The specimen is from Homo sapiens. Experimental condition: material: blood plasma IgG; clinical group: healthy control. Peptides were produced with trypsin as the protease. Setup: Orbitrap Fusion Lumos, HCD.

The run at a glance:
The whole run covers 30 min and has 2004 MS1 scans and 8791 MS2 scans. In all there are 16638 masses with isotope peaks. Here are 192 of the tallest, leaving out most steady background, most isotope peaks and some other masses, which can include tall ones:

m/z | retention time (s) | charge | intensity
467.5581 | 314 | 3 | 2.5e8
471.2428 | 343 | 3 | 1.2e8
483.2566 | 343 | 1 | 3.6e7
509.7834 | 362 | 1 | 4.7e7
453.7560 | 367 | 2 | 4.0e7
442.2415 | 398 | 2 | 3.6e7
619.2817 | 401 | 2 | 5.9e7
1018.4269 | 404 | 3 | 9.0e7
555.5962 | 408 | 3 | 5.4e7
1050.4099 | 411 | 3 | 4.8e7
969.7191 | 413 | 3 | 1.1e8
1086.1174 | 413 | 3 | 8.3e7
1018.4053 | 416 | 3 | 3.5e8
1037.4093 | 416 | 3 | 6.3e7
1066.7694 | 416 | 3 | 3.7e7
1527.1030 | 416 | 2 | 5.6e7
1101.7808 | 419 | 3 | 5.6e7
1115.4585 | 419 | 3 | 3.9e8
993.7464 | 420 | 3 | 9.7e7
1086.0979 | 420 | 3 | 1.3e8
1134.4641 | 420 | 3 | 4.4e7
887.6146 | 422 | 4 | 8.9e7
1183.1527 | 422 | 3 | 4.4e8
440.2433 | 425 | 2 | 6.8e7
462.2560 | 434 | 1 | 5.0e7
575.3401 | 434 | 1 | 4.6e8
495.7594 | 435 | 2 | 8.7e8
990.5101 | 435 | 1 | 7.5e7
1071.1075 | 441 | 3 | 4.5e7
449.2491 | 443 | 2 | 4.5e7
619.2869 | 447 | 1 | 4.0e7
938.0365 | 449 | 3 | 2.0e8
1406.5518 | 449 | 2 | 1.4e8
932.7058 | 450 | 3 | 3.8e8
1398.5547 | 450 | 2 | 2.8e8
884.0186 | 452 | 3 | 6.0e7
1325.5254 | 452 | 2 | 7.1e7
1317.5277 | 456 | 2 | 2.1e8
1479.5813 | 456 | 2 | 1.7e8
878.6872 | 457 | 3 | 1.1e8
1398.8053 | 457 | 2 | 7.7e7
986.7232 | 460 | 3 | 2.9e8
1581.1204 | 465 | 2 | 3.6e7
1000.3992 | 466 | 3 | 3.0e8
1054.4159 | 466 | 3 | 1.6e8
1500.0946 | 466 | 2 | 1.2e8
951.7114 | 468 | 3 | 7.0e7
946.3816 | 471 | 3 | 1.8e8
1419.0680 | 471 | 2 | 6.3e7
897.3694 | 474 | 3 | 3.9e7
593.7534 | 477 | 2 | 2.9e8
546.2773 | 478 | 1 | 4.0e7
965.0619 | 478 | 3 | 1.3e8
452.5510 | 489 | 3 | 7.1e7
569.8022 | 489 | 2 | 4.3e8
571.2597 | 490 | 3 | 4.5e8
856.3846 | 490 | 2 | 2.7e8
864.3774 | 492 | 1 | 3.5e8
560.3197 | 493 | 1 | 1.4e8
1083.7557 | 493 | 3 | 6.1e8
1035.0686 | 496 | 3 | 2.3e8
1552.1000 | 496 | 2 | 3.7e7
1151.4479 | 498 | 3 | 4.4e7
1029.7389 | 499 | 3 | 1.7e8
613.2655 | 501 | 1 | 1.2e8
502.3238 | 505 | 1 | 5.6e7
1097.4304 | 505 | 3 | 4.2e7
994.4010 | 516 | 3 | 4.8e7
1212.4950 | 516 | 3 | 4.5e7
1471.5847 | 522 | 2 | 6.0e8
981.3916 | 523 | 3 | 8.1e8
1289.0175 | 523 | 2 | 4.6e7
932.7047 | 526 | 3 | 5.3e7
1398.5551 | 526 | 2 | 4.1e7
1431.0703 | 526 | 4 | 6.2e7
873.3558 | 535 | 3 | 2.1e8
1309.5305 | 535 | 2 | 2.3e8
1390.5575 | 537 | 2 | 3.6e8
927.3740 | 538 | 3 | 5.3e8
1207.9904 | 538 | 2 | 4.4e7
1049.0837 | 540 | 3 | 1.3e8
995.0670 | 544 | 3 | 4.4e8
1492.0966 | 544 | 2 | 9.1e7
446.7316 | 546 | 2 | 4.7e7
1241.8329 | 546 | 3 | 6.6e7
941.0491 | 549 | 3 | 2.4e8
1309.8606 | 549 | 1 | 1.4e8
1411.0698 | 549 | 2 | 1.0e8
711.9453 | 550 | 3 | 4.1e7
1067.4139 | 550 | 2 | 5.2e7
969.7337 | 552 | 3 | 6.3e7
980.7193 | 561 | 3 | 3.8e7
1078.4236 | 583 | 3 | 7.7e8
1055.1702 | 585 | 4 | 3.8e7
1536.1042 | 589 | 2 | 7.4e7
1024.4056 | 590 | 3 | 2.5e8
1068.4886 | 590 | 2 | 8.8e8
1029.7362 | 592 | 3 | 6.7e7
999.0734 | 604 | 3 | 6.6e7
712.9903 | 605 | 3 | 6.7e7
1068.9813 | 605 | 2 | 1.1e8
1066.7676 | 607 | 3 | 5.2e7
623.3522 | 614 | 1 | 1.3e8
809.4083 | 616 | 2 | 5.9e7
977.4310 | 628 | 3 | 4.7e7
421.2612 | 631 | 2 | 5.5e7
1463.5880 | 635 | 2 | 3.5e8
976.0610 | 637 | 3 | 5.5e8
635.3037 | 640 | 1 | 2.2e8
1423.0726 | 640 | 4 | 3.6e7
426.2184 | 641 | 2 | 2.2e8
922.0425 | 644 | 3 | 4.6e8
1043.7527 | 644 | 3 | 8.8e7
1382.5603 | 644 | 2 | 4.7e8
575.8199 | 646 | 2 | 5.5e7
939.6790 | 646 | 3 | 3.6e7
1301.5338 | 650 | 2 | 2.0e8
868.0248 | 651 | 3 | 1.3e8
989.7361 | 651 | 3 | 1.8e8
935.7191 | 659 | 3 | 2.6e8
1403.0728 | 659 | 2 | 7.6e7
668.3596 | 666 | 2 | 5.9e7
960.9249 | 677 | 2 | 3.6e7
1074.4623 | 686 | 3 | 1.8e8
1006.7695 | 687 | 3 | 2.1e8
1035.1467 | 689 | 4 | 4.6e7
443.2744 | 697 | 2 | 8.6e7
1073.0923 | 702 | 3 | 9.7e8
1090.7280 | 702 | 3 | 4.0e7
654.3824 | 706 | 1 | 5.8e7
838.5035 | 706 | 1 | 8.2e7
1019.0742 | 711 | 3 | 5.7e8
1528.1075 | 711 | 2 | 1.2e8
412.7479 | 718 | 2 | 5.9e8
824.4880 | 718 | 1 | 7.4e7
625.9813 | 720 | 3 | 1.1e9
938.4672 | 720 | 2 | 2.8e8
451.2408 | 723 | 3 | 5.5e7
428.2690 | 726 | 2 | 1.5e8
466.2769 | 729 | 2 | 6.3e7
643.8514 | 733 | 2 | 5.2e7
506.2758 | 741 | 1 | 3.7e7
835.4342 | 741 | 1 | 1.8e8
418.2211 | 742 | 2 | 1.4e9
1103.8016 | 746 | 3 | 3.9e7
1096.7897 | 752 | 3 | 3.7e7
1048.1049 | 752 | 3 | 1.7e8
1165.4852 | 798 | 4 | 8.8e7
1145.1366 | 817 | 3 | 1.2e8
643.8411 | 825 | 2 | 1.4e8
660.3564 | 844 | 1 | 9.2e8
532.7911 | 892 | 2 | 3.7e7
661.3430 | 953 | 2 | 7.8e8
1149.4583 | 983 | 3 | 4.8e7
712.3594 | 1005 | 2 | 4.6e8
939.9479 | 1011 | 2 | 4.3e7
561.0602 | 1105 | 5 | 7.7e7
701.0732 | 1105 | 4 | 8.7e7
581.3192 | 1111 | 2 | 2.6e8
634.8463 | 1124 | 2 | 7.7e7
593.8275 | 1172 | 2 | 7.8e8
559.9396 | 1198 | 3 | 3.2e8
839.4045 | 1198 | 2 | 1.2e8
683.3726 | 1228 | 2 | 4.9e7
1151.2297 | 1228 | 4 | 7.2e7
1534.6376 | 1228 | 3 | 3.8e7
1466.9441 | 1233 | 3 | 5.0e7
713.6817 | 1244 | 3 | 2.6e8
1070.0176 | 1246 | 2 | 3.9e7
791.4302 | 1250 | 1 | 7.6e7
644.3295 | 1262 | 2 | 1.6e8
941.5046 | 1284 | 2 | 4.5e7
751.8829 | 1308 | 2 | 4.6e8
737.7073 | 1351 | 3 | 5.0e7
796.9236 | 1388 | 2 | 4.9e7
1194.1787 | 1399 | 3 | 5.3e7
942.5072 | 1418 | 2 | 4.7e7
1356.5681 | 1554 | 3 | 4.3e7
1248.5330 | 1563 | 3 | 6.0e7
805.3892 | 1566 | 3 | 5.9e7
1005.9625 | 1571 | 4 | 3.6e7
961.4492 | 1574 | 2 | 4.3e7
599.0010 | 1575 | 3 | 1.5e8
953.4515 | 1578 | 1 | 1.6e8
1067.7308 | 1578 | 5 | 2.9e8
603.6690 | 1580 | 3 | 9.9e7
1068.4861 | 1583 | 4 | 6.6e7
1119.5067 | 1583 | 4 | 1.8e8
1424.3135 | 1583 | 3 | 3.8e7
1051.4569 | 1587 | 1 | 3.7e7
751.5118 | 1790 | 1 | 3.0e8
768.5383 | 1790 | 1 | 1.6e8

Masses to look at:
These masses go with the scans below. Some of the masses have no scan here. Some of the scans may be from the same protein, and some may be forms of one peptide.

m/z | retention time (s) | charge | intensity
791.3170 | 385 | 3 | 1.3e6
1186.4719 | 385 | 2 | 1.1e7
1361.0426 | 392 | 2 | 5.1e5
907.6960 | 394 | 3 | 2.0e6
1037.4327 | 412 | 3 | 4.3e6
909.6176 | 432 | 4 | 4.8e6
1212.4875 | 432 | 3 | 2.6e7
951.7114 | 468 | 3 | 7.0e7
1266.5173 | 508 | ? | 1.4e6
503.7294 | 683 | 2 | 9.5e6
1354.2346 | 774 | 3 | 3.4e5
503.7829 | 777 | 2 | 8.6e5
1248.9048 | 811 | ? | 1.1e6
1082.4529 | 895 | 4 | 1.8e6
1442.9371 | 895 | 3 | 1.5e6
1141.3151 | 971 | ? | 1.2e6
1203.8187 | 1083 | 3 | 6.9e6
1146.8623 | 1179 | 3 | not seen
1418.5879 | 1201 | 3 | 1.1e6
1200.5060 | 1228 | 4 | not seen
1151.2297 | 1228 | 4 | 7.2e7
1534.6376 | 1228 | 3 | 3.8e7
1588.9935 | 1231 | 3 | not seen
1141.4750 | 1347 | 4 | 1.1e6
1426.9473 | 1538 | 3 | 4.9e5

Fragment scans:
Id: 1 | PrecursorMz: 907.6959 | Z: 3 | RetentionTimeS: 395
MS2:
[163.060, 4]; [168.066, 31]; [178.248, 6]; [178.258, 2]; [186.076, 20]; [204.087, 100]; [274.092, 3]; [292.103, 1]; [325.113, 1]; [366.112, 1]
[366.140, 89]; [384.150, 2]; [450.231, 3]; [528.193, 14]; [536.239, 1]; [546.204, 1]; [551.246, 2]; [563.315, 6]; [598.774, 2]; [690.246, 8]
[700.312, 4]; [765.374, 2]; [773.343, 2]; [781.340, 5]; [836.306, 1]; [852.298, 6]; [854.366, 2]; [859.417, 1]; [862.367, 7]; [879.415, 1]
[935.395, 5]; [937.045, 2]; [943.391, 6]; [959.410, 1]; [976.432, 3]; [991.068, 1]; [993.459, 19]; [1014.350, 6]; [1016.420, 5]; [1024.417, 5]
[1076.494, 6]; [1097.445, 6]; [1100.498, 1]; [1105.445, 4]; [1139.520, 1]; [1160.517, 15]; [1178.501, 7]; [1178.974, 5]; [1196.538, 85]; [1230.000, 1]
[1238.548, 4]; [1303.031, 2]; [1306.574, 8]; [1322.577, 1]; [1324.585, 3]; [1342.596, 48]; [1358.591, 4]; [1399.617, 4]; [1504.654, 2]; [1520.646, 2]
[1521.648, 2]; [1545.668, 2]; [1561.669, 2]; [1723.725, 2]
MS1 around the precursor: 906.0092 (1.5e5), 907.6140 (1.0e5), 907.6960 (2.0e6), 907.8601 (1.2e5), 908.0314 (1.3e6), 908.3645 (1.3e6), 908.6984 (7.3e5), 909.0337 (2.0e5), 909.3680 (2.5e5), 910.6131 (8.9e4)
Candidate: NNSDISSTR carrying about 1728 Da of N-glycan of unsettled composition (prob. 90%)
Interpreted peaks: 168.066 = ox HexNAc-2H2O, 186.076 = ox HexNAc-H2O, 204.087 = ox HexNAc, 366.140 = ox HexHexNAc, 450.231 = y4, 528.193 = ox Hex2HexNAc, 563.315 = y5, 598.774 = Y1^2+, 700.312 = Y2^2+, 765.374 = y7, 773.343 = Y2+Fuc^2+, 781.340 = Y3^2+, 862.367 = Y4^2+, 879.415 = y8, 943.391 = Y5^2+, 993.459 = Y0, 1196.538 = Y1, 1342.596 = Y1+Fuc, 1399.617 = Y2, 1545.668 = Y2+Fuc, 1561.669 = Y3, 1723.725 = Y4

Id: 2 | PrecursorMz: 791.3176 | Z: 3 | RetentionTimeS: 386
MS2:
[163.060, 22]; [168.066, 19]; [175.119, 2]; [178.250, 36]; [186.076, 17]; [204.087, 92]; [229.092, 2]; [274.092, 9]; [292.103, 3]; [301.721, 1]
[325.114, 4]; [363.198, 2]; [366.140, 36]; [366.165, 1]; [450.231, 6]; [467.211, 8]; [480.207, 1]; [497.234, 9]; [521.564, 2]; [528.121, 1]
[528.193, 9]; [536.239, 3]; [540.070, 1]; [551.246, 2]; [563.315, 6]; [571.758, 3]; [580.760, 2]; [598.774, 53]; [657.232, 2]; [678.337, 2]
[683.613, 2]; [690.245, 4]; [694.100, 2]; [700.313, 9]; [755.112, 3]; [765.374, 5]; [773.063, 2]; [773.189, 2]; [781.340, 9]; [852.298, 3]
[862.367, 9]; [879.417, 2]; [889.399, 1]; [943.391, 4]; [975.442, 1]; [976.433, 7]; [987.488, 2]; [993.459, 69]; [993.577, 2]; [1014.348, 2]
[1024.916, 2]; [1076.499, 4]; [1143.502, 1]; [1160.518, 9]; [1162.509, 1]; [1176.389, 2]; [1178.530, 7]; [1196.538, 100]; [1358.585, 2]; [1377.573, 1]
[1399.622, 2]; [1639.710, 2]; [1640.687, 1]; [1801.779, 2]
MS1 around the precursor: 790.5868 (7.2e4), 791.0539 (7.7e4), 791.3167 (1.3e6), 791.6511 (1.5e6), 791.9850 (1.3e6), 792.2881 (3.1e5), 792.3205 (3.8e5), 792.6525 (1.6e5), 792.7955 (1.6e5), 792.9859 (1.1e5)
Candidate: NNSDISSTR, glycosylated (about 1378 Da of glycan, composition uncertain) (prob. 90%)
Interpreted peaks: 168.066 = ox HexNAc-2H2O, 175.119 = y1, 186.076 = ox HexNAc-H2O, 204.087 = ox HexNAc, 229.092 = b2, 363.198 = y3, 366.140 = ox HexHexNAc, 450.231 = y4, 467.211 = Y2^3+, 497.234 = Y0^2+, 528.193 = ox Hex2HexNAc, 563.315 = y5, 598.774 = Y1^2+, 678.337 = y6, 700.313 = Y2^2+, 765.374 = y7, 781.340 = Y3^2+, 862.367 = Y4^2+, 879.417 = y8, 943.391 = Y5^2+, 993.459 = Y0, 1196.538 = Y1, 1399.622 = Y2

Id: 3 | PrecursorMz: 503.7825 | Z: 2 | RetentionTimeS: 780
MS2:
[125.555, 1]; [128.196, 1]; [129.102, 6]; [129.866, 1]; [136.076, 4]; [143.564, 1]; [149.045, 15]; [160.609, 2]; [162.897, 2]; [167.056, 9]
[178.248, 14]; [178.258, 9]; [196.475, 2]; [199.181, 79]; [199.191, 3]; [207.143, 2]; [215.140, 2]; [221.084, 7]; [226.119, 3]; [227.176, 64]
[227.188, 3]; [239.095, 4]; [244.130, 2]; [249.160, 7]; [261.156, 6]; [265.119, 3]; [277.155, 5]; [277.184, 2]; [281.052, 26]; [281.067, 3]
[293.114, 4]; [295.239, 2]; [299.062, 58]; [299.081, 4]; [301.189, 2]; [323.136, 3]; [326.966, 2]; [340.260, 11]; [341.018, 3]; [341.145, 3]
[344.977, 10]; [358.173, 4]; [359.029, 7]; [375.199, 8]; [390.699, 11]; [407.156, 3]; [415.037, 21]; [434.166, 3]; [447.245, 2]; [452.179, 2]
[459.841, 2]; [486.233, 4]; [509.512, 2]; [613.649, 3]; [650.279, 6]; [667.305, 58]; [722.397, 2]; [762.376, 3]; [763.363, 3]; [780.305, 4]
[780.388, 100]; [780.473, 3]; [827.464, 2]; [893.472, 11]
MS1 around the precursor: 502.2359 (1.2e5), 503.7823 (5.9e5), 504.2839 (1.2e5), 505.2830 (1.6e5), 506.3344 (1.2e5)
Candidate: none found

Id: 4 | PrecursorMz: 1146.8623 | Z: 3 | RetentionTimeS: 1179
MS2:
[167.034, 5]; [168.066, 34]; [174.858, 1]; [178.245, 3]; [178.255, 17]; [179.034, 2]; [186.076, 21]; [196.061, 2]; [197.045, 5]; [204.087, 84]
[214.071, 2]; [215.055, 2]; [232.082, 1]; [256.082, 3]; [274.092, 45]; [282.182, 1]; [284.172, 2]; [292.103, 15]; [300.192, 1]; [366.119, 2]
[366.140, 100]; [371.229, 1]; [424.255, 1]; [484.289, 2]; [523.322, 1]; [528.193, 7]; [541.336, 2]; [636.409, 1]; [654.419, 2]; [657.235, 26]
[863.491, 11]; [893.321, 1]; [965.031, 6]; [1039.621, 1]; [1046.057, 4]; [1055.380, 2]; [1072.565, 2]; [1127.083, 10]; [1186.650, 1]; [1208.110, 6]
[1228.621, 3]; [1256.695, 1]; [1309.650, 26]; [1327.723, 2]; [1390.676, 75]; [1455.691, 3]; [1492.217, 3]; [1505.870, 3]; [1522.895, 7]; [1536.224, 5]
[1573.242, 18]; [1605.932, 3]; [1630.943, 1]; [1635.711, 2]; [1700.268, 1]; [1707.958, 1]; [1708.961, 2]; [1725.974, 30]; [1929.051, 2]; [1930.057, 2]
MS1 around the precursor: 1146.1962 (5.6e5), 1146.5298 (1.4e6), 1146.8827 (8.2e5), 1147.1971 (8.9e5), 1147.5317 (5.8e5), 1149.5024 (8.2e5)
Candidate: VVTVAALGTN[Glycan:HexNAc4Hex5NeuAc1]ISIHK as its M+2 isotope (prob. 90%)
Interpreted peaks: 168.066 = ox HexNAc-2H2O, 186.076 = ox HexNAc-H2O, 204.087 = ox HexNAc, 274.092 = ox NeuAc-H2O, 282.182 = b3-H2O, 284.172 = y2, 292.103 = ox NeuAc, 300.192 = b3, 366.140 = ox HexHexNAc, 371.229 = internal-VTVA, 484.289 = y4, 523.322 = b6-H2O, 528.193 = ox Hex2HexNAc, 541.336 = b6, 636.409 = b7-H2O, 654.419 = b7, 657.235 = ox HexHexNAcNeuAc, 863.491 = Y1^2+, 965.031 = Y2^2+, 1039.621 = b11, 1046.057 = Y3^2+, 1127.083 = Y4^2+, 1208.110 = Y5^2+, 1522.895 = Y0, 1725.974 = Y1, 1929.051 = Y2, 1930.057 = Y2 isotope

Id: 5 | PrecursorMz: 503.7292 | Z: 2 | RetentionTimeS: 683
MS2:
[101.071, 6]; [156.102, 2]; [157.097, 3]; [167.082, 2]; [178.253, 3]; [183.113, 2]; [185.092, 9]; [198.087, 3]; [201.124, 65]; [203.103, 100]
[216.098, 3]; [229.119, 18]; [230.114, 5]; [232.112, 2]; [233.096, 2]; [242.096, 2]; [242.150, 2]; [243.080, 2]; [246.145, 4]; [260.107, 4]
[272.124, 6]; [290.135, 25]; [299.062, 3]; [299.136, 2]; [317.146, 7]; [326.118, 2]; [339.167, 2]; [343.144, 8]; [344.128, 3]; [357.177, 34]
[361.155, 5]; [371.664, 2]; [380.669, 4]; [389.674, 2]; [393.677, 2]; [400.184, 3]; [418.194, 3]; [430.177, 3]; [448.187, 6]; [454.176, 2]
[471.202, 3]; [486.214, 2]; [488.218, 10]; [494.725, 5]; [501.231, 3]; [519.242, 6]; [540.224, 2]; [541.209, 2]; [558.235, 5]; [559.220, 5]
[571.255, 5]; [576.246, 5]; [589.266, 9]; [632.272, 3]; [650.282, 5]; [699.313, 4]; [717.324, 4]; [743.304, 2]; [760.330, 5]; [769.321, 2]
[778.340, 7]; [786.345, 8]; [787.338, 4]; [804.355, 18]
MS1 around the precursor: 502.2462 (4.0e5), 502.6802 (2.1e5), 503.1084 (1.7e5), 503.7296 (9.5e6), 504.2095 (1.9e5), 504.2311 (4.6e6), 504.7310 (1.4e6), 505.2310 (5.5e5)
Candidate: DIQMTQSPS (prob. 99%)
Interpreted peaks: 101.071 = Q immonium, 185.092 = y2-H2O, 198.087 = internal-QS-H2O, 201.124 = a2, 203.103 = y2, 216.098 = internal-QS, 229.119 = b2, 230.114 = internal-TQ, 232.112 = internal-QM-CO, 233.096 = internal-MT, 242.150 = internal-IQ, 260.107 = internal-QM, 272.124 = y3-H2O, 290.135 = y3, 299.136 = internal-TQS-H2O, 317.146 = internal-TQS, 339.167 = b3-H2O, 343.144 = internal-QMT-H2O, 357.177 = b3, 361.155 = internal-QMT, 400.184 = y4-H2O, 418.194 = y4, 448.187 = internal-MTQS, 488.218 = b4, 494.725 = precursor-H2O^2+, 501.231 = y5-H2O, 519.242 = y5, 571.255 = b5-H2O, 589.266 = b5, 632.272 = y6-H2O, 650.282 = y6, 699.313 = b6-H2O, 717.324 = b6, 760.330 = y7-H2O, 778.340 = y7, 786.345 = b7-H2O, 787.338 = b7-NH3, 804.355 = b7

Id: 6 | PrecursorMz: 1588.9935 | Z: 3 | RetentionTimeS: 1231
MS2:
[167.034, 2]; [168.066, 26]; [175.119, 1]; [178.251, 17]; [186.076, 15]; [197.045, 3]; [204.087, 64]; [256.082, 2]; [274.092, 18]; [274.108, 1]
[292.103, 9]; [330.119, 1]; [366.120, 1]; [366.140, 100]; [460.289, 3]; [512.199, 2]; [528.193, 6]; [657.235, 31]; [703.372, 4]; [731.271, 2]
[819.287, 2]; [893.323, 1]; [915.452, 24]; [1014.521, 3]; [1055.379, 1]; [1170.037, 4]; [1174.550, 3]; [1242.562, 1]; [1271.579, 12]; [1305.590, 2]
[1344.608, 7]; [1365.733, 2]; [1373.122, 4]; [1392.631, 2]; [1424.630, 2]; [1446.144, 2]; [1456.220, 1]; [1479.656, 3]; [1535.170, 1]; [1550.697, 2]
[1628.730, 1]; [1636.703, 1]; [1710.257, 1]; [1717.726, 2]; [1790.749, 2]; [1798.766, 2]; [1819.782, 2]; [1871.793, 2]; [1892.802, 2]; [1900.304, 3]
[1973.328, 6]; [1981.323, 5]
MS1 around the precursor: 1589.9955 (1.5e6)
Candidate: GLTFQQN[Glycan:HexNAc5Hex6Fuc1NeuAc1]ASSMC[Carbamidomethyl]VPDQDTAIR as its M+1 isotope (prob. 90%)
Interpreted peaks: 168.066 = ox HexNAc-2H2O, 175.119 = y1, 186.076 = ox HexNAc-H2O, 204.087 = ox HexNAc, 274.092 = ox NeuAc-H2O, 292.103 = ox NeuAc, 366.140 = ox HexHexNAc, 460.289 = y4, 512.199 = ox HexHexNAcFuc, 528.193 = ox Hex2HexNAc, 657.235 = ox HexHexNAcNeuAc, 703.372 = y6, 915.452 = y8, 1014.521 = y9, 1170.037 = Y0^2+, 1174.550 = y10, 1271.579 = Y1^2+, 1305.590 = y11, 1344.608 = Y1+Fuc^2+, 1373.122 = Y2^2+, 1392.631 = y12, 1424.630 = b13, 1446.144 = Y2+Fuc^2+, 1479.656 = y13, 1535.170 = Y4^2+, 1550.697 = y14, 1636.703 = b15

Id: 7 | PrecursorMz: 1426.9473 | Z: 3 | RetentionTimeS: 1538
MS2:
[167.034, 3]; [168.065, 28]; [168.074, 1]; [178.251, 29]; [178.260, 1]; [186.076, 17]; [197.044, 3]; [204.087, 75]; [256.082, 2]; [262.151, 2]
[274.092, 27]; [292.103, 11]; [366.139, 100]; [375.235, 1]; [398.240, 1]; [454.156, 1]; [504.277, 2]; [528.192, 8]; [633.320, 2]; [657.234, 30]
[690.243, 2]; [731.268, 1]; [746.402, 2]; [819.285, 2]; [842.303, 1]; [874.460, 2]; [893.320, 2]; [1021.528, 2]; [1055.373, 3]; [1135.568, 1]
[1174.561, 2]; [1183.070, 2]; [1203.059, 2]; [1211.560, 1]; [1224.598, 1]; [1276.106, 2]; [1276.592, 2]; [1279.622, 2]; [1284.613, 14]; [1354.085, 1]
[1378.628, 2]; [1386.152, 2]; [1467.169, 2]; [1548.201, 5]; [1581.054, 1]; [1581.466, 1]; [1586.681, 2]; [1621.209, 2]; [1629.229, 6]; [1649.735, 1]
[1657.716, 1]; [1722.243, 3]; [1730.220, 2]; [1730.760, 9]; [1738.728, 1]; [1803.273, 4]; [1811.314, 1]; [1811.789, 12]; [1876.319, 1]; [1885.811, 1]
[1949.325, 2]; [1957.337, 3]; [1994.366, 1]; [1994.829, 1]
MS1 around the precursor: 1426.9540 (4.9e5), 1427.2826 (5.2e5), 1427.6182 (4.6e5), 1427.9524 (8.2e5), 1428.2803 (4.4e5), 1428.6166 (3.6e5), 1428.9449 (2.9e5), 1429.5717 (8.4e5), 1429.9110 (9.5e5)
Candidate: AALAAFNAQNN[Glycan:HexNAc4Hex5NeuAc1]GSNFQLEEISR (prob. 90%)
Interpreted peaks: 168.065 = ox HexNAc-2H2O, 186.076 = ox HexNAc-H2O, 204.087 = ox HexNAc, 262.151 = y2, 274.092 = ox NeuAc-H2O, 292.103 = ox NeuAc, 366.139 = ox HexHexNAc, 375.235 = y3, 398.240 = b5, 504.277 = y4, 528.192 = ox Hex2HexNAc, 633.320 = y5, 657.234 = ox HexHexNAcNeuAc, 746.402 = y6, 874.460 = y7, 1021.528 = y8, 1135.568 = y9, 1183.070 = Y0^2+, 1279.622 = y11, 1284.613 = Y1^2+, 1386.152 = Y2^2+, 1467.169 = Y3^2+, 1548.201 = Y4^2+, 1629.229 = Y5^2+

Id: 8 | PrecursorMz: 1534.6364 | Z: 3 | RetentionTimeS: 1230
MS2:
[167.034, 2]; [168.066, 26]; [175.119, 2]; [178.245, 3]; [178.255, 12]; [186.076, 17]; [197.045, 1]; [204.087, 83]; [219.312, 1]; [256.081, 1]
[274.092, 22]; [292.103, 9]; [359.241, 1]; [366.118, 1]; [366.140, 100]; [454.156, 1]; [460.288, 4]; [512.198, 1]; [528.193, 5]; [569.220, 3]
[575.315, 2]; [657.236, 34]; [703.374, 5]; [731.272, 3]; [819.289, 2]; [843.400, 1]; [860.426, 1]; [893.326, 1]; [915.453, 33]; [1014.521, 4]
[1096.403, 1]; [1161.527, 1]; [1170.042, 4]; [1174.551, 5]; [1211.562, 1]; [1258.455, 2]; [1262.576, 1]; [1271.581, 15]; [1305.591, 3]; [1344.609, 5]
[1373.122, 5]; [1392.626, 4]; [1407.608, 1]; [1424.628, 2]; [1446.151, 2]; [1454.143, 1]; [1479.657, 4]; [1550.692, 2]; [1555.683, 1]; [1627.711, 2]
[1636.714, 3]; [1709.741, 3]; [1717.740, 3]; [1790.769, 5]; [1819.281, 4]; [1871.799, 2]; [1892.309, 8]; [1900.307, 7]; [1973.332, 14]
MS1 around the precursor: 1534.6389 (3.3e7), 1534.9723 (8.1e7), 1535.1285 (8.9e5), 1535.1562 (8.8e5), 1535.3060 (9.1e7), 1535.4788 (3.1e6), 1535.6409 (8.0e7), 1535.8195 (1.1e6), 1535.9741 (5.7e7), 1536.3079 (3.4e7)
Candidate: GLTFQQN[Glycan:HexNAc5Hex5Fuc1NeuAc1]ASSMC[Carbamidomethyl]VPDQDTAIR (prob. 90%)
Interpreted peaks: 168.066 = ox HexNAc-2H2O, 175.119 = y1, 186.076 = ox HexNAc-H2O, 204.087 = ox HexNAc, 274.092 = ox NeuAc-H2O, 292.103 = ox NeuAc, 359.241 = y3, 366.140 = ox HexHexNAc, 460.288 = y4, 512.198 = ox HexHexNAcFuc, 528.193 = ox Hex2HexNAc, 575.315 = y5, 657.236 = ox HexHexNAcNeuAc, 703.374 = y6, 843.400 = b8-NH3, 860.426 = b8, 915.453 = y8, 1014.521 = y9, 1170.042 = Y0^2+, 1174.551 = y10, 1271.581 = Y1^2+, 1305.591 = y11, 1344.609 = Y1+Fuc^2+, 1373.122 = Y2^2+, 1392.626 = y12, 1407.608 = b13-NH3, 1424.628 = b13, 1446.151 = Y2+Fuc^2+, 1454.143 = Y3^2+, 1479.657 = y13, 1550.692 = y14, 1636.714 = b15

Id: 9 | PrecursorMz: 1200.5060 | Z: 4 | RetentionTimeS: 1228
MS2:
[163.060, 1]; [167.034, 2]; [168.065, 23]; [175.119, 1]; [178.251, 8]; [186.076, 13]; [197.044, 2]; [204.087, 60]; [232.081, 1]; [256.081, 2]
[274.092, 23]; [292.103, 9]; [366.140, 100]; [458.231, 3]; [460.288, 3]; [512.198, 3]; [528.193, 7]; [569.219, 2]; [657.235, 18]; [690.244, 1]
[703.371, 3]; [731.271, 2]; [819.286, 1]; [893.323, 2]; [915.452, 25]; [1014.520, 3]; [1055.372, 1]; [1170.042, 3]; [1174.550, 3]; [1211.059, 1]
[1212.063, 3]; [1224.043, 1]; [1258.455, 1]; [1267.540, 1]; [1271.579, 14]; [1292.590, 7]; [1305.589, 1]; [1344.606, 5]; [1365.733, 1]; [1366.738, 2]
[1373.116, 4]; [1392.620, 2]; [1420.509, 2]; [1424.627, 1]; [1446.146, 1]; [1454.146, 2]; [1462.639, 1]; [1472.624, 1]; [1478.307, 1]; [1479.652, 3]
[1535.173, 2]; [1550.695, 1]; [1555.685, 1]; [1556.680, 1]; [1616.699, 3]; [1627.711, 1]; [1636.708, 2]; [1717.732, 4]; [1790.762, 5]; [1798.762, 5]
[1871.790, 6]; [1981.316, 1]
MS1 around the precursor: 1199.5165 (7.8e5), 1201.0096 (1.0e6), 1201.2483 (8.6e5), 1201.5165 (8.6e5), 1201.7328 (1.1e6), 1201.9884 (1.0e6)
Candidate: GLTFQQNASSMC[Carbamidomethyl]VPDQDTAIR with an N-glycan of about 2458 Da, composition not settled, taking the precursor as the M+2 isotope peak (prob. 90%)
Interpreted peaks: 168.065 = ox HexNAc-2H2O, 175.119 = y1, 186.076 = ox HexNAc-H2O, 204.087 = ox HexNAc, 366.140 = ox HexHexNAc, 458.231 = y8^2+, 460.288 = y4, 512.198 = ox HexHexNAcFuc, 528.193 = ox Hex2HexNAc, 703.371 = y6, 915.452 = y8, 1014.520 = y9, 1170.042 = Y0^2+, 1174.550 = y10, 1271.579 = Y1^2+, 1305.589 = y11, 1344.606 = Y1+Fuc^2+, 1373.116 = Y2^2+, 1392.620 = y12, 1424.627 = b13, 1446.146 = Y2+Fuc^2+, 1454.146 = Y3^2+, 1462.639 = y13-NH3, 1479.652 = y13, 1535.173 = Y4^2+, 1550.695 = y14, 1636.708 = b15

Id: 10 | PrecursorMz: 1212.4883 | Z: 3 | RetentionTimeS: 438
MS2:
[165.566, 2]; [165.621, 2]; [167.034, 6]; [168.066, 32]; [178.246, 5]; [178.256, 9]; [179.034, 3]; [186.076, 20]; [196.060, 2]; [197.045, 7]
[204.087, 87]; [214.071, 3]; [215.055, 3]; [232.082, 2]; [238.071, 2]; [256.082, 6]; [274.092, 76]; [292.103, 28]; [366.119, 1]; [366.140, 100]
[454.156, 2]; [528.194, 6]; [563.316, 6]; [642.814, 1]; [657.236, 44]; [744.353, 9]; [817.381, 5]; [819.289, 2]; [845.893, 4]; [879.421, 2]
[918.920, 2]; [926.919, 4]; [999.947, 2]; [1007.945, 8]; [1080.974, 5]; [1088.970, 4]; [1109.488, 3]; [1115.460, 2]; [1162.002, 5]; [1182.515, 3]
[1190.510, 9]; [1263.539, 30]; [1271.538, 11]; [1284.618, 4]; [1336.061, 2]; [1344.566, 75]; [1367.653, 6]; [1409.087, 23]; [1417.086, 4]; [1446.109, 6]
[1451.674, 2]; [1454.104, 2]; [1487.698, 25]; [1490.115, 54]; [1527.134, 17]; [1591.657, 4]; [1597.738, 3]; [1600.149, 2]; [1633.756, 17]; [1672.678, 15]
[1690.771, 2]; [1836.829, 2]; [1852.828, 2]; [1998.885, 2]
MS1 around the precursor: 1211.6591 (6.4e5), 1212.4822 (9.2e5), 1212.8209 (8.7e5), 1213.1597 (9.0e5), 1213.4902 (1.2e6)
Candidate: YKN[Glycan:HexNAc4Hex5Fuc1NeuAc2]NSDISSTR (prob. 90%)
Interpreted peaks: 168.066 = ox HexNAc-2H2O, 186.076 = ox HexNAc-H2O, 204.087 = ox HexNAc, 274.092 = ox NeuAc-H2O, 292.103 = ox NeuAc, 366.140 = ox HexHexNAc, 528.194 = ox Hex2HexNAc, 563.316 = y5, 642.814 = Y0^2+, 657.236 = ox HexHexNAcNeuAc, 744.353 = Y1^2+, 817.381 = b7-H2O, 845.893 = Y2^2+, 879.421 = y8, 918.920 = Y2+Fuc^2+, 926.919 = Y3^2+, 1007.945 = Y4^2+, 1088.970 = Y5^2+, 1284.618 = Y0, 1487.698 = Y1, 1633.756 = Y1+Fuc, 1690.771 = Y2, 1836.829 = Y2+Fuc, 1852.828 = Y3

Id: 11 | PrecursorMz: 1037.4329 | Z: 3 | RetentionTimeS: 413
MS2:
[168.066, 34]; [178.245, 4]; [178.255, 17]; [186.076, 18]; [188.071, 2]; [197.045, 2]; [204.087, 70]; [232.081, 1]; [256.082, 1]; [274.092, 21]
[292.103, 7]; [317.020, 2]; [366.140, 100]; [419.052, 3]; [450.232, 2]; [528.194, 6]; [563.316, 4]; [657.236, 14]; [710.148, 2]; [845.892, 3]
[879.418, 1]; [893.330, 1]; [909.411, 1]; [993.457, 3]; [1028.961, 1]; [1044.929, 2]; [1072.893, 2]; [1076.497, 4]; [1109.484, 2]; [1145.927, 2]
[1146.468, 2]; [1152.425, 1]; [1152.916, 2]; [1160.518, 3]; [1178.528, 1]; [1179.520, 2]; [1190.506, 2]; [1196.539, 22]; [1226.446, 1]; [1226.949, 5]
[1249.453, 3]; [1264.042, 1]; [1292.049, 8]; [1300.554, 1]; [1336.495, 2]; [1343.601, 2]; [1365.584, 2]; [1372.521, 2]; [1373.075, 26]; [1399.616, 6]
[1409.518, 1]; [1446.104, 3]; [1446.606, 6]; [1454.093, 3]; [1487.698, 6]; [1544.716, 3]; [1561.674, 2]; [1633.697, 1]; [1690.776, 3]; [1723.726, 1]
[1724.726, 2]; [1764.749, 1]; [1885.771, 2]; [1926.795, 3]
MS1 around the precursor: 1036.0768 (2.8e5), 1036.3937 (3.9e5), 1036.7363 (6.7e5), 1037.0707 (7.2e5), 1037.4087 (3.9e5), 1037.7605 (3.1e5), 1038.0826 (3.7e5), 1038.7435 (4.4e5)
Candidate: YKNNSDISSTR with an N-glycan of about 1826 Da, composition not settled (prob. 90%)
Interpreted peaks: 168.066 = ox HexNAc-2H2O, 186.076 = ox HexNAc-H2O, 204.087 = ox HexNAc, 366.140 = ox HexHexNAc, 450.232 = y4, 528.194 = ox Hex2HexNAc, 563.316 = y5, 845.892 = Y2^2+, 879.418 = y8, 993.457 = y9, 1487.698 = Y1, 1690.776 = Y2

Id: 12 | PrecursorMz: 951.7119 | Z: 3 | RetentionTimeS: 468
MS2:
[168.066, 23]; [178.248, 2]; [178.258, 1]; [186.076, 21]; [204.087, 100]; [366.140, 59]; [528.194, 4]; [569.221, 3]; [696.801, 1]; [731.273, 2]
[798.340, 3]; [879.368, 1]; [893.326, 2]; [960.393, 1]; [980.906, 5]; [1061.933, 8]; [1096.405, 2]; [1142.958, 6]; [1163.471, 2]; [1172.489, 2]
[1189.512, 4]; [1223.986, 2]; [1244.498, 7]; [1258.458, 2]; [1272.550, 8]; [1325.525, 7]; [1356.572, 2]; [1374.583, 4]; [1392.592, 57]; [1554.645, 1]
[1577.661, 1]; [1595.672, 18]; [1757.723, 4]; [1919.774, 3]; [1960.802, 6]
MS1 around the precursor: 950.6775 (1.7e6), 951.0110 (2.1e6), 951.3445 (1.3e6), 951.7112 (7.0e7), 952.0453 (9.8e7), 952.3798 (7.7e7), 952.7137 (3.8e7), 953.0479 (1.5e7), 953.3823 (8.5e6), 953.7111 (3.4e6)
Candidate: no reliable match

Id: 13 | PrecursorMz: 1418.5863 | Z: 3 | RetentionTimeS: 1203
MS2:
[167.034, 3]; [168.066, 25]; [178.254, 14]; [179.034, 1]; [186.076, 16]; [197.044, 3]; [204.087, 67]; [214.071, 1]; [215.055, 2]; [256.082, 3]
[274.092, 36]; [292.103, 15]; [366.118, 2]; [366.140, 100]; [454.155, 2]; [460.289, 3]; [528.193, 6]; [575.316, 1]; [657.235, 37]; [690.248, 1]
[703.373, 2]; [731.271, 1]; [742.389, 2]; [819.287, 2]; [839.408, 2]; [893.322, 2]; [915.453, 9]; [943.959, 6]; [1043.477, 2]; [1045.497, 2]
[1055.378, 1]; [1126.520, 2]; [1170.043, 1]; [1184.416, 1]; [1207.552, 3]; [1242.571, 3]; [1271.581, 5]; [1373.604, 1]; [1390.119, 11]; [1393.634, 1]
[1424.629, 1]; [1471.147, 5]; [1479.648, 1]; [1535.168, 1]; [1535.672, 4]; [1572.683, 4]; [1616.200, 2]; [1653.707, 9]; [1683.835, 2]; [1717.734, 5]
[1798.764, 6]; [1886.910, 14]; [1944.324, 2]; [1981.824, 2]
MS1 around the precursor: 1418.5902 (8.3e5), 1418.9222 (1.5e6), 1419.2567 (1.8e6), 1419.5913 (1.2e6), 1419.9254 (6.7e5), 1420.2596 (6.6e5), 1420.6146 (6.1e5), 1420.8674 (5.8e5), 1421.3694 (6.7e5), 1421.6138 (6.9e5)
Candidate: GLTFQQN[Glycan:HexNAc4Hex5NeuAc1]ASSMC[Carbamidomethyl]VPDQDTAIR as its M+1 isotope (prob. 90%)
Interpreted peaks: 168.066 = ox HexNAc-2H2O, 186.076 = ox HexNAc-H2O, 204.087 = ox HexNAc, 274.092 = ox NeuAc-H2O, 292.103 = ox NeuAc, 366.140 = ox HexHexNAc, 460.289 = y4, 528.193 = ox Hex2HexNAc, 575.316 = y5, 657.235 = ox HexHexNAcNeuAc, 703.373 = y6, 915.453 = y8, 1170.043 = Y0^2+, 1271.581 = Y1^2+, 1424.629 = b13, 1479.648 = y13, 1535.168 = Y4^2+, 1535.672 = Y4^2+ isotope, 1616.200 = Y5^2+

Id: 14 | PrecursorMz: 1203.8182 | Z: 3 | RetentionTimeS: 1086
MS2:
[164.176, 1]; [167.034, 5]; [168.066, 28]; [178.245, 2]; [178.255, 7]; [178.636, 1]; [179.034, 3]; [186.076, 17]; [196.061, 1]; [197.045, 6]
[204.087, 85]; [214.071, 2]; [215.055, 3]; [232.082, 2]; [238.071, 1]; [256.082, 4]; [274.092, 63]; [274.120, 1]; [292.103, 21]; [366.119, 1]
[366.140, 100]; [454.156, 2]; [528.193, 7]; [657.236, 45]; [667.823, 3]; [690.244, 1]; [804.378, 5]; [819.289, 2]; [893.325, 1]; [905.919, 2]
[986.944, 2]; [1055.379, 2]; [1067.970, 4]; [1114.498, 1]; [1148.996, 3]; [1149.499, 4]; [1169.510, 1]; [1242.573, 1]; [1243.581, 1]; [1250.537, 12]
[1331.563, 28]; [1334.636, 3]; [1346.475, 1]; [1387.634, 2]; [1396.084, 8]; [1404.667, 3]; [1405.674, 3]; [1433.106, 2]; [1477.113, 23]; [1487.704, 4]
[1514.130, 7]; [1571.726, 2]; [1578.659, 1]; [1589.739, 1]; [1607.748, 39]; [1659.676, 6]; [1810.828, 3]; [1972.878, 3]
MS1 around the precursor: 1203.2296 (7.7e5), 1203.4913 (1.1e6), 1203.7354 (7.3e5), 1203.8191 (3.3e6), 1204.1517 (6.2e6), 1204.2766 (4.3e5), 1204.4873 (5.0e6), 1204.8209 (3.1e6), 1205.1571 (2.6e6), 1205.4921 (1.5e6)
Candidate: unidentified

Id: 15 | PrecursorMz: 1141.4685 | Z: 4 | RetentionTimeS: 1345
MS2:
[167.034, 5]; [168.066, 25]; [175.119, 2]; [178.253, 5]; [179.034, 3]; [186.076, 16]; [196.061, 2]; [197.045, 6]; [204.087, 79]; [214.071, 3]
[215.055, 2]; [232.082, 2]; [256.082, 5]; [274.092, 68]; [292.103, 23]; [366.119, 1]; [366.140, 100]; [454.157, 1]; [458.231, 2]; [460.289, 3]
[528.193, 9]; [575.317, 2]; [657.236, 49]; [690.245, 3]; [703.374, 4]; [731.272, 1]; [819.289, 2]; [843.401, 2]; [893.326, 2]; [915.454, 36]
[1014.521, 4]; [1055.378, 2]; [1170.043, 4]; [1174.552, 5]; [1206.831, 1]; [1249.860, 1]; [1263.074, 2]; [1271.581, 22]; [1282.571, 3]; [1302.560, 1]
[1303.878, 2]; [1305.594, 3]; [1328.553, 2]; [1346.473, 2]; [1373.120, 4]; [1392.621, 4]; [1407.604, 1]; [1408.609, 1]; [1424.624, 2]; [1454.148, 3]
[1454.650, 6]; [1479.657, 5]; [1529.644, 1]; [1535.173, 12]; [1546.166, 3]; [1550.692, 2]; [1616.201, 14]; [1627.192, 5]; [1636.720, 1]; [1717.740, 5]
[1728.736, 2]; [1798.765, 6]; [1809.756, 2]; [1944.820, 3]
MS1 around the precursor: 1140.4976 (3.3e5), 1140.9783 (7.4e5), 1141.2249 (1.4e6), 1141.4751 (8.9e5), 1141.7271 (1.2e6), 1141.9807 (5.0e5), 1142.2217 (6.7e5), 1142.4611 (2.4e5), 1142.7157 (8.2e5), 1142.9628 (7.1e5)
Candidate: GLTFQQNASSMC[Carbamidomethyl]VPDQDTAIR, glycosylated (about 2223 Da of glycan, composition uncertain), taking the precursor as the M+1 isotope peak (prob. 90%)
Interpreted peaks: 168.066 = ox HexNAc-2H2O, 175.119 = y1, 186.076 = ox HexNAc-H2O, 204.087 = ox HexNAc, 366.140 = ox HexHexNAc, 458.231 = y8^2+, 460.289 = y4, 528.193 = ox Hex2HexNAc, 575.317 = y5, 703.374 = y6, 843.401 = b8-NH3, 915.454 = y8, 1014.521 = y9, 1170.043 = Y0^2+, 1174.552 = y10, 1271.581 = Y1^2+, 1305.594 = y11, 1373.120 = Y2^2+, 1392.621 = y12, 1407.604 = b13-NH3, 1408.609 = b13-NH3 isotope, 1424.624 = b13, 1454.148 = Y3^2+, 1454.650 = Y3^2+ isotope, 1479.657 = y13, 1535.173 = Y4^2+, 1550.692 = y14, 1616.201 = Y5^2+, 1636.720 = b15

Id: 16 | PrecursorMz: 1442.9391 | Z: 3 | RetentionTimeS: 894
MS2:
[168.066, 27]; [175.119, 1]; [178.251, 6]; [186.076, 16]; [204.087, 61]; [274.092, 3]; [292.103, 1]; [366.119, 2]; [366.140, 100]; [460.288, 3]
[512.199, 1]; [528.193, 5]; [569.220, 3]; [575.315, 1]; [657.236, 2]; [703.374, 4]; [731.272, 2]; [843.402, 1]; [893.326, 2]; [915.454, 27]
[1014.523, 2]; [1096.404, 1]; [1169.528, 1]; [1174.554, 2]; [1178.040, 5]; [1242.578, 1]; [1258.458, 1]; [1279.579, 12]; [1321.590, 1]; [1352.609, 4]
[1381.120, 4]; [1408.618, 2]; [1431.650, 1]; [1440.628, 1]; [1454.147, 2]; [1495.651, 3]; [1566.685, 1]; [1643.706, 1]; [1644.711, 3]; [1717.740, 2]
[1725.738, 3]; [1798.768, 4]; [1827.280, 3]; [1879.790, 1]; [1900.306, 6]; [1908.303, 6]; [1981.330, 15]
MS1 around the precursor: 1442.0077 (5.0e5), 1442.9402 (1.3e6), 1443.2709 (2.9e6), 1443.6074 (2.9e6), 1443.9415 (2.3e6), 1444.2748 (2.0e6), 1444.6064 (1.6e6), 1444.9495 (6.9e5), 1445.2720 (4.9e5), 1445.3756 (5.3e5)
Candidate: GLTFQQNASSM[Oxidation]C[Carbamidomethyl]VPDQDTAIR carrying about 1972 Da of N-glycan of unsettled composition (prob. 90%)
Interpreted peaks: 168.066 = ox HexNAc-2H2O, 175.119 = y1, 186.076 = ox HexNAc-H2O, 204.087 = ox HexNAc, 366.140 = ox HexHexNAc, 460.288 = y4, 512.199 = ox HexHexNAcFuc, 528.193 = ox Hex2HexNAc, 575.315 = y5, 703.374 = y6, 843.402 = b8-NH3, 915.454 = y8, 1014.523 = y9, 1174.554 = y10, 1178.040 = Y0^2+, 1279.579 = Y1^2+, 1321.590 = y11, 1352.609 = Y1+Fuc^2+, 1381.120 = Y2^2+, 1408.618 = y12, 1431.650 = y13-CH4SO, 1440.628 = b13, 1454.147 = Y2+Fuc^2+, 1495.651 = y13, 1566.685 = y14

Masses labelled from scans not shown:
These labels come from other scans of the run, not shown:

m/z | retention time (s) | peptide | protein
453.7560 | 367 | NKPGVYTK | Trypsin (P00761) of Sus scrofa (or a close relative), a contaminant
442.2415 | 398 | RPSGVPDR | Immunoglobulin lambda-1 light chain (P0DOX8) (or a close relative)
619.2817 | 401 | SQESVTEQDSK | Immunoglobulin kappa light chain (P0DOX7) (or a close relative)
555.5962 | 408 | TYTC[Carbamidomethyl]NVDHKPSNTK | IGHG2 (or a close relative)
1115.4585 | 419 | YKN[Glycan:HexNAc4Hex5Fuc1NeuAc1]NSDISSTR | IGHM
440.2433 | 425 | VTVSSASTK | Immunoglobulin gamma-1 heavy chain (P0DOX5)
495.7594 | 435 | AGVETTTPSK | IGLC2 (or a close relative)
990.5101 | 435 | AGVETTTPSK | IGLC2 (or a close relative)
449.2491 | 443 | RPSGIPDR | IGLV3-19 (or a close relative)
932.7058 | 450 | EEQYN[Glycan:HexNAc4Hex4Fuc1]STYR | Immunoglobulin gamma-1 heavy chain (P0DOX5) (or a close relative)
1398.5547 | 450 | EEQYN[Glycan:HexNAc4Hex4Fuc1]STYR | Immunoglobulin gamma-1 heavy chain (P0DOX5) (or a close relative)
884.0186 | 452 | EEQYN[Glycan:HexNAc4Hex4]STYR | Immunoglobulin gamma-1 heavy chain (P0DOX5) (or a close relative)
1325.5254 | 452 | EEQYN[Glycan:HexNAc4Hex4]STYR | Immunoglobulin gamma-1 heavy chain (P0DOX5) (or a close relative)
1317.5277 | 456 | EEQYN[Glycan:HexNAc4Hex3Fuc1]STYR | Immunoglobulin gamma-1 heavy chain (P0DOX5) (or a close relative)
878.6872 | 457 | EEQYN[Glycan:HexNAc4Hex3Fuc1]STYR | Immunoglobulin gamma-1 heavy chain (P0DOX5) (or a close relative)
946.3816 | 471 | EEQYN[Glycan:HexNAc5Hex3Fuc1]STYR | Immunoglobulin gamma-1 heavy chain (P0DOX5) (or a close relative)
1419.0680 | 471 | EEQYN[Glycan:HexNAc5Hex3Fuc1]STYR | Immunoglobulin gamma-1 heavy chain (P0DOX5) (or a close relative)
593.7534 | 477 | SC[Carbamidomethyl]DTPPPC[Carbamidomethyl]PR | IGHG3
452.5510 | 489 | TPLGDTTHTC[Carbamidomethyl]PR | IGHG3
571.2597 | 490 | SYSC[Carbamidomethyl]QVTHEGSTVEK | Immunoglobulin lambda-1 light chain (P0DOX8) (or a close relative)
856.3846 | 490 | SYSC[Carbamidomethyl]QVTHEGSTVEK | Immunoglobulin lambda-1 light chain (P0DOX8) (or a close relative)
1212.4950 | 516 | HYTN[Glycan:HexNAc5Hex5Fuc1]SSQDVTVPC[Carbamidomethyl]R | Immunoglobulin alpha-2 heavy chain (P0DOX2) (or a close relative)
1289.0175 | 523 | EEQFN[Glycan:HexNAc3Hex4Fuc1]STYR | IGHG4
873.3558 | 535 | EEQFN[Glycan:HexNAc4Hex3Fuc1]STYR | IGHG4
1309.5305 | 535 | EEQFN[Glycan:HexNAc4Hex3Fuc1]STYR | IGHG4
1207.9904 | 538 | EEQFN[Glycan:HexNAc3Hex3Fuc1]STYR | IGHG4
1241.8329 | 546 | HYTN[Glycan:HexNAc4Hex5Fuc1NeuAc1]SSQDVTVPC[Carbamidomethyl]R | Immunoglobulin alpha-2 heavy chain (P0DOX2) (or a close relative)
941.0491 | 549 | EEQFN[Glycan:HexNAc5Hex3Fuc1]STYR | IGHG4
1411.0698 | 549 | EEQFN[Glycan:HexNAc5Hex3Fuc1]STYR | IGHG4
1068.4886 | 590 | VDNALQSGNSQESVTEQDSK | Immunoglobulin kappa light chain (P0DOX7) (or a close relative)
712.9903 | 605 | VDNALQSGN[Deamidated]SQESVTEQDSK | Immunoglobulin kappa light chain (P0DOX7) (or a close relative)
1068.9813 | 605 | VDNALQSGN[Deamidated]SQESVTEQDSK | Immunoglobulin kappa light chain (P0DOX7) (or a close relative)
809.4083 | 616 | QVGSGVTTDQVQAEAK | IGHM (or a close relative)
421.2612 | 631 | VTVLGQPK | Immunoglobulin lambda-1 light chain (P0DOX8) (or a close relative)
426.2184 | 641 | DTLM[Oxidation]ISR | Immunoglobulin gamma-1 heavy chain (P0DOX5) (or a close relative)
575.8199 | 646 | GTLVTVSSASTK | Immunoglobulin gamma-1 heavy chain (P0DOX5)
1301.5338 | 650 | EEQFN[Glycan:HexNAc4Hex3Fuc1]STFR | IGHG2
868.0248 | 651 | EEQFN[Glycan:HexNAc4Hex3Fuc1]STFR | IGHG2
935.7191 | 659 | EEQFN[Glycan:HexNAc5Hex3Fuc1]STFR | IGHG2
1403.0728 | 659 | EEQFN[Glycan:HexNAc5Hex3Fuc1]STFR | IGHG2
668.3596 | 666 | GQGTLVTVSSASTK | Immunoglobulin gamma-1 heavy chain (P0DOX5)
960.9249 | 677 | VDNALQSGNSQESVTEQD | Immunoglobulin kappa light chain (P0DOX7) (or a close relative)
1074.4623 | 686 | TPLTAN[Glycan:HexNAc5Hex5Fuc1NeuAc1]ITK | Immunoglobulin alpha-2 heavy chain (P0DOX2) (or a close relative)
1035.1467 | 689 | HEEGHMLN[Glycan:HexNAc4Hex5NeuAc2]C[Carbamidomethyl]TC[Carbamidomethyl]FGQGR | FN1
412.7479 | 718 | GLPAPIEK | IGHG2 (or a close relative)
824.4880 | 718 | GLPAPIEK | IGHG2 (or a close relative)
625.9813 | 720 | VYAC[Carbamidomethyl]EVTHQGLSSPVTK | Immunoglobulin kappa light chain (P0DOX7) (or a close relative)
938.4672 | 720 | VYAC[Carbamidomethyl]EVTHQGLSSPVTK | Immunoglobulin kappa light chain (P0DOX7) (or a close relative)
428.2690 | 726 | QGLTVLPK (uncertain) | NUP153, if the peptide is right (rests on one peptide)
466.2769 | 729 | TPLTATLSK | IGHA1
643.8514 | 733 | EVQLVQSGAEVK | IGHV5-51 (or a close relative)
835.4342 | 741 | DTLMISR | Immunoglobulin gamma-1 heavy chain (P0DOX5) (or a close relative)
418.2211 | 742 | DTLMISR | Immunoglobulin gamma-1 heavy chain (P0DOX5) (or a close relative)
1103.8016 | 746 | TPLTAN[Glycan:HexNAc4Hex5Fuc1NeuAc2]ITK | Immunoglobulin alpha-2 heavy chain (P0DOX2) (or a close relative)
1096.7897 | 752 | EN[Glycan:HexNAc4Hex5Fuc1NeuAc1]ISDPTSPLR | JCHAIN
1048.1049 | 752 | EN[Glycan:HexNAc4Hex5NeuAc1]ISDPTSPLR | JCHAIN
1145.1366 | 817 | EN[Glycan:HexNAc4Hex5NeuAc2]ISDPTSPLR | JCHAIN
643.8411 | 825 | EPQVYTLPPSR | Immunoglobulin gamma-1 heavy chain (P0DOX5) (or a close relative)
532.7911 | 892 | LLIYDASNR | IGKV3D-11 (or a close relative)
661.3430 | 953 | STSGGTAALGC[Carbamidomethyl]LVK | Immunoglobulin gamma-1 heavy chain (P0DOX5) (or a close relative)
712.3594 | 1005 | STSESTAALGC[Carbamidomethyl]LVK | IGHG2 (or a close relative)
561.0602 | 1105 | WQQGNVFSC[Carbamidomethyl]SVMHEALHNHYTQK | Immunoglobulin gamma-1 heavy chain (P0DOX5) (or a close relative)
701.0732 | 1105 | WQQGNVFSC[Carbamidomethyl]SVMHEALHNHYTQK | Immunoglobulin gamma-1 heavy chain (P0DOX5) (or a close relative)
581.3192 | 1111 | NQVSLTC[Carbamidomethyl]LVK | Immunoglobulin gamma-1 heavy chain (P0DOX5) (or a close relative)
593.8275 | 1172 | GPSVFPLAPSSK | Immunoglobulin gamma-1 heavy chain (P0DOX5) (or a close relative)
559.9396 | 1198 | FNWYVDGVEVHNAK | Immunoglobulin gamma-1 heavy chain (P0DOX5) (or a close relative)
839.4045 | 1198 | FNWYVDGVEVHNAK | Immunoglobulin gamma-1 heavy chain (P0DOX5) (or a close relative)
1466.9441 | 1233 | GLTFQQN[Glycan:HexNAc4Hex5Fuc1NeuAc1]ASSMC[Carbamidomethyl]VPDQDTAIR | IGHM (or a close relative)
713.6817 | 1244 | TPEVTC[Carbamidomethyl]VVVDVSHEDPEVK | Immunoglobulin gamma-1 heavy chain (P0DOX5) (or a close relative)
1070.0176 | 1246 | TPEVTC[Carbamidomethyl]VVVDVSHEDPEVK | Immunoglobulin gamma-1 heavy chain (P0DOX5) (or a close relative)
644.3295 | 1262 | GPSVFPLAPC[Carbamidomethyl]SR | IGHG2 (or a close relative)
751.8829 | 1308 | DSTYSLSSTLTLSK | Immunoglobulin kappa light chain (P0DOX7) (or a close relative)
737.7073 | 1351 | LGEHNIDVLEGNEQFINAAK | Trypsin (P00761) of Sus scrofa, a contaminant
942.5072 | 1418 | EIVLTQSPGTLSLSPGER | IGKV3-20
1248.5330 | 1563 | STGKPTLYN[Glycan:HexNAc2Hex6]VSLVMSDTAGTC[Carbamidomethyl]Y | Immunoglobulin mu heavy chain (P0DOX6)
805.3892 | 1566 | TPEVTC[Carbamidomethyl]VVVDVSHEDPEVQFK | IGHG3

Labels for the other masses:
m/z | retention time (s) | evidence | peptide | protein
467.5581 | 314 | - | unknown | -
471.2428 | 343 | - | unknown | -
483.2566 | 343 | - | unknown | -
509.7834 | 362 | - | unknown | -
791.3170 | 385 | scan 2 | NNSDISSTR carrying about 1378 Da of N-glycan of unsettled composition | IGHM
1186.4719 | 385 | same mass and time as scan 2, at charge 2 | NNSDISSTR, glycosylated (about 1378 Da of glycan, composition uncertain) | IGHM
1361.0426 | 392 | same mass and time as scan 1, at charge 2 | NNSDISSTR, glycosylated (about 1728 Da of glycan, composition uncertain) | IGHM
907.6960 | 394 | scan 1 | NNSDISSTR, glycosylated (about 1728 Da of glycan, composition uncertain) | IGHM
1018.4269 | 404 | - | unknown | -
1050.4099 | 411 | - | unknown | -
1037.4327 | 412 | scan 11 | YKNNSDISSTR, glycosylated (about 1826 Da of glycan, composition uncertain) | IGHM
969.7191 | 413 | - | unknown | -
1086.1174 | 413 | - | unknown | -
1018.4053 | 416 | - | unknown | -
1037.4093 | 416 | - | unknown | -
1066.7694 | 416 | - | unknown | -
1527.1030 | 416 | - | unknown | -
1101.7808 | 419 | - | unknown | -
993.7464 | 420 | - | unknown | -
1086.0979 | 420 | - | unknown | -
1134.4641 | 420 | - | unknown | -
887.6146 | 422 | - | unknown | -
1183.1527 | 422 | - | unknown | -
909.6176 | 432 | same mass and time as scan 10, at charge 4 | YKN[Glycan:HexNAc4Hex5Fuc1NeuAc2]NSDISSTR | IGHM
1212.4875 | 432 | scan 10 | YKN[Glycan:HexNAc4Hex5Fuc1NeuAc2]NSDISSTR | IGHM
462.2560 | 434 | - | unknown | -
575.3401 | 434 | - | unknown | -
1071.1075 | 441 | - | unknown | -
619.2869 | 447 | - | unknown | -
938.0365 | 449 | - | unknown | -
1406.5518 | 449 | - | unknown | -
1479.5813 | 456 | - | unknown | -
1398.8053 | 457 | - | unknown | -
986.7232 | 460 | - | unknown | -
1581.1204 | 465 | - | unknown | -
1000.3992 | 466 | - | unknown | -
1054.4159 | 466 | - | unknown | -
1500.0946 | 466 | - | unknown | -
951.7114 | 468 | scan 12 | unknown | -
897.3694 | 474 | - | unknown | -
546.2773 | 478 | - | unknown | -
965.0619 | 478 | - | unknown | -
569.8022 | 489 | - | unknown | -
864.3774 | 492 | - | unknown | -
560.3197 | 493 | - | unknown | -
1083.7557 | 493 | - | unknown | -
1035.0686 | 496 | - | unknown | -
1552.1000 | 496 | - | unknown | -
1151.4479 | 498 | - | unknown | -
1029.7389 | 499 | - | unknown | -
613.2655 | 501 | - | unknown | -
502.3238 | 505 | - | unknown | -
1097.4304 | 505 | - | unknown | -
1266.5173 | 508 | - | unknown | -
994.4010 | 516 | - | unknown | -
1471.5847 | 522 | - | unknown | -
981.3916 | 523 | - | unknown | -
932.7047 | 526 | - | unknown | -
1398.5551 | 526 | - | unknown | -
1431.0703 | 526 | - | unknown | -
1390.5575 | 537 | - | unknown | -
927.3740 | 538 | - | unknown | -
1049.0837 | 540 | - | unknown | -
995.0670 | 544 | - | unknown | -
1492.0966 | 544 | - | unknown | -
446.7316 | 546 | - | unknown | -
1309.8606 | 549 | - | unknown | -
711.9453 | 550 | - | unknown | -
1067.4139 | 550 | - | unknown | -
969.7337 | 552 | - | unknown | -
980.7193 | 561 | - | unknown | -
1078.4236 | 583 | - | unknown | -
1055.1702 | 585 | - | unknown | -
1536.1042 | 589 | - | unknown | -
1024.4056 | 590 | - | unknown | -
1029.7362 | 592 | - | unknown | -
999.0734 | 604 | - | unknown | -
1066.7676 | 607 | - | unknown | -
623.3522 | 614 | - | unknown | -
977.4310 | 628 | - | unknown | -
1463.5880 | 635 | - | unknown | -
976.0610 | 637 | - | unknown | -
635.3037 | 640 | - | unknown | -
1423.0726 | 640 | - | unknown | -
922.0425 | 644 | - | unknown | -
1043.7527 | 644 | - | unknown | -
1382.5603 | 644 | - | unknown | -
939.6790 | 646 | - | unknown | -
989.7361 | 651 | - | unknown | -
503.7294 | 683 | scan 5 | DIQMTQSPS | Immunoglobulin kappa light chain (P0DOX7) (or a close relative)
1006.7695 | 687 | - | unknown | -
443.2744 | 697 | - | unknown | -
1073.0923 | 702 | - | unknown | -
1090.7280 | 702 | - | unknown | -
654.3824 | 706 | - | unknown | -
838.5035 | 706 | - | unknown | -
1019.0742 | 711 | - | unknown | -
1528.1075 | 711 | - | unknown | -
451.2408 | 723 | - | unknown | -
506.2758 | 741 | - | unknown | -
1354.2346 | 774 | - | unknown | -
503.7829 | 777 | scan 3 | unknown | -
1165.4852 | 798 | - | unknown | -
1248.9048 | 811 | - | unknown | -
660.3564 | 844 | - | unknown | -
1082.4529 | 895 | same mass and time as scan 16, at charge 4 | GLTFQQNASSM[Oxidation]C[Carbamidomethyl]VPDQDTAIR carrying about 1972 Da of N-glycan of unsettled composition | IGHM (or a close relative)
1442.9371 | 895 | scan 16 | GLTFQQNASSM[Oxidation]C[Carbamidomethyl]VPDQDTAIR, glycosylated (about 1972 Da of glycan, composition uncertain) | IGHM (or a close relative)
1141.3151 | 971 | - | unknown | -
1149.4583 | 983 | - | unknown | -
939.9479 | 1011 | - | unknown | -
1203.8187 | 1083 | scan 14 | unknown | -
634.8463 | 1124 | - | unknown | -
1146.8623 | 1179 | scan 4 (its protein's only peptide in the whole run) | VVTVAALGTN[Glycan:HexNAc4Hex5NeuAc1]ISIHK as its M+2 isotope | FCGBP (rests on one peptide)
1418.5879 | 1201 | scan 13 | GLTFQQN[Glycan:HexNAc4Hex5NeuAc1]ASSMC[Carbamidomethyl]VPDQDTAIR as its M+1 isotope | IGHM (or a close relative)
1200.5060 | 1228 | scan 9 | GLTFQQNASSMC[Carbamidomethyl]VPDQDTAIR carrying about 2458 Da of N-glycan of unsettled composition, taking the precursor as the M+2 isotope peak | IGHM (or a close relative)
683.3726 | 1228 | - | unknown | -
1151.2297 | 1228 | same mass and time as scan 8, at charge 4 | GLTFQQN[Glycan:HexNAc5Hex5Fuc1NeuAc1]ASSMC[Carbamidomethyl]VPDQDTAIR | IGHM (or a close relative)
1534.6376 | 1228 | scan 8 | GLTFQQN[Glycan:HexNAc5Hex5Fuc1NeuAc1]ASSMC[Carbamidomethyl]VPDQDTAIR | IGHM (or a close relative)
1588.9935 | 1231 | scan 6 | GLTFQQN[Glycan:HexNAc5Hex6Fuc1NeuAc1]ASSMC[Carbamidomethyl]VPDQDTAIR as its M+1 isotope | IGHM (or a close relative)
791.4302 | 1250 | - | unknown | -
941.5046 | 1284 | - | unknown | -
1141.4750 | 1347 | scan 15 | GLTFQQNASSMC[Carbamidomethyl]VPDQDTAIR, glycosylated (about 2223 Da of glycan, composition uncertain), taking the precursor as the M+1 isotope peak | IGHM (or a close relative)
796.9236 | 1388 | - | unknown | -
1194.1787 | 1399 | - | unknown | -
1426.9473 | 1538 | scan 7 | AALAAFNAQNN[Glycan:HexNAc4Hex5NeuAc1]GSNFQLEEISR | AHSG
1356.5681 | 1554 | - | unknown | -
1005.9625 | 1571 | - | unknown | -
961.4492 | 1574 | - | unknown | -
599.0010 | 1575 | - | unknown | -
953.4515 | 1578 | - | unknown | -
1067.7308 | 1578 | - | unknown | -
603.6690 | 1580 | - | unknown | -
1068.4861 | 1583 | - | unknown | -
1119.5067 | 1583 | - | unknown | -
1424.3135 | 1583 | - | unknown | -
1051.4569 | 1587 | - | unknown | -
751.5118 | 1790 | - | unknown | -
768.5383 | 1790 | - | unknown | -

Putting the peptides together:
- Scans 1, 2, 6, 8, 9, 10, 11, 13, 15 and 16: 3 peptides of Immunoglobulin heavy constant mu (IGHM, P01871). These scans cover residues 44-54 and 203-223 of its 474 residues. 1 of the peptides could also come from a close relative.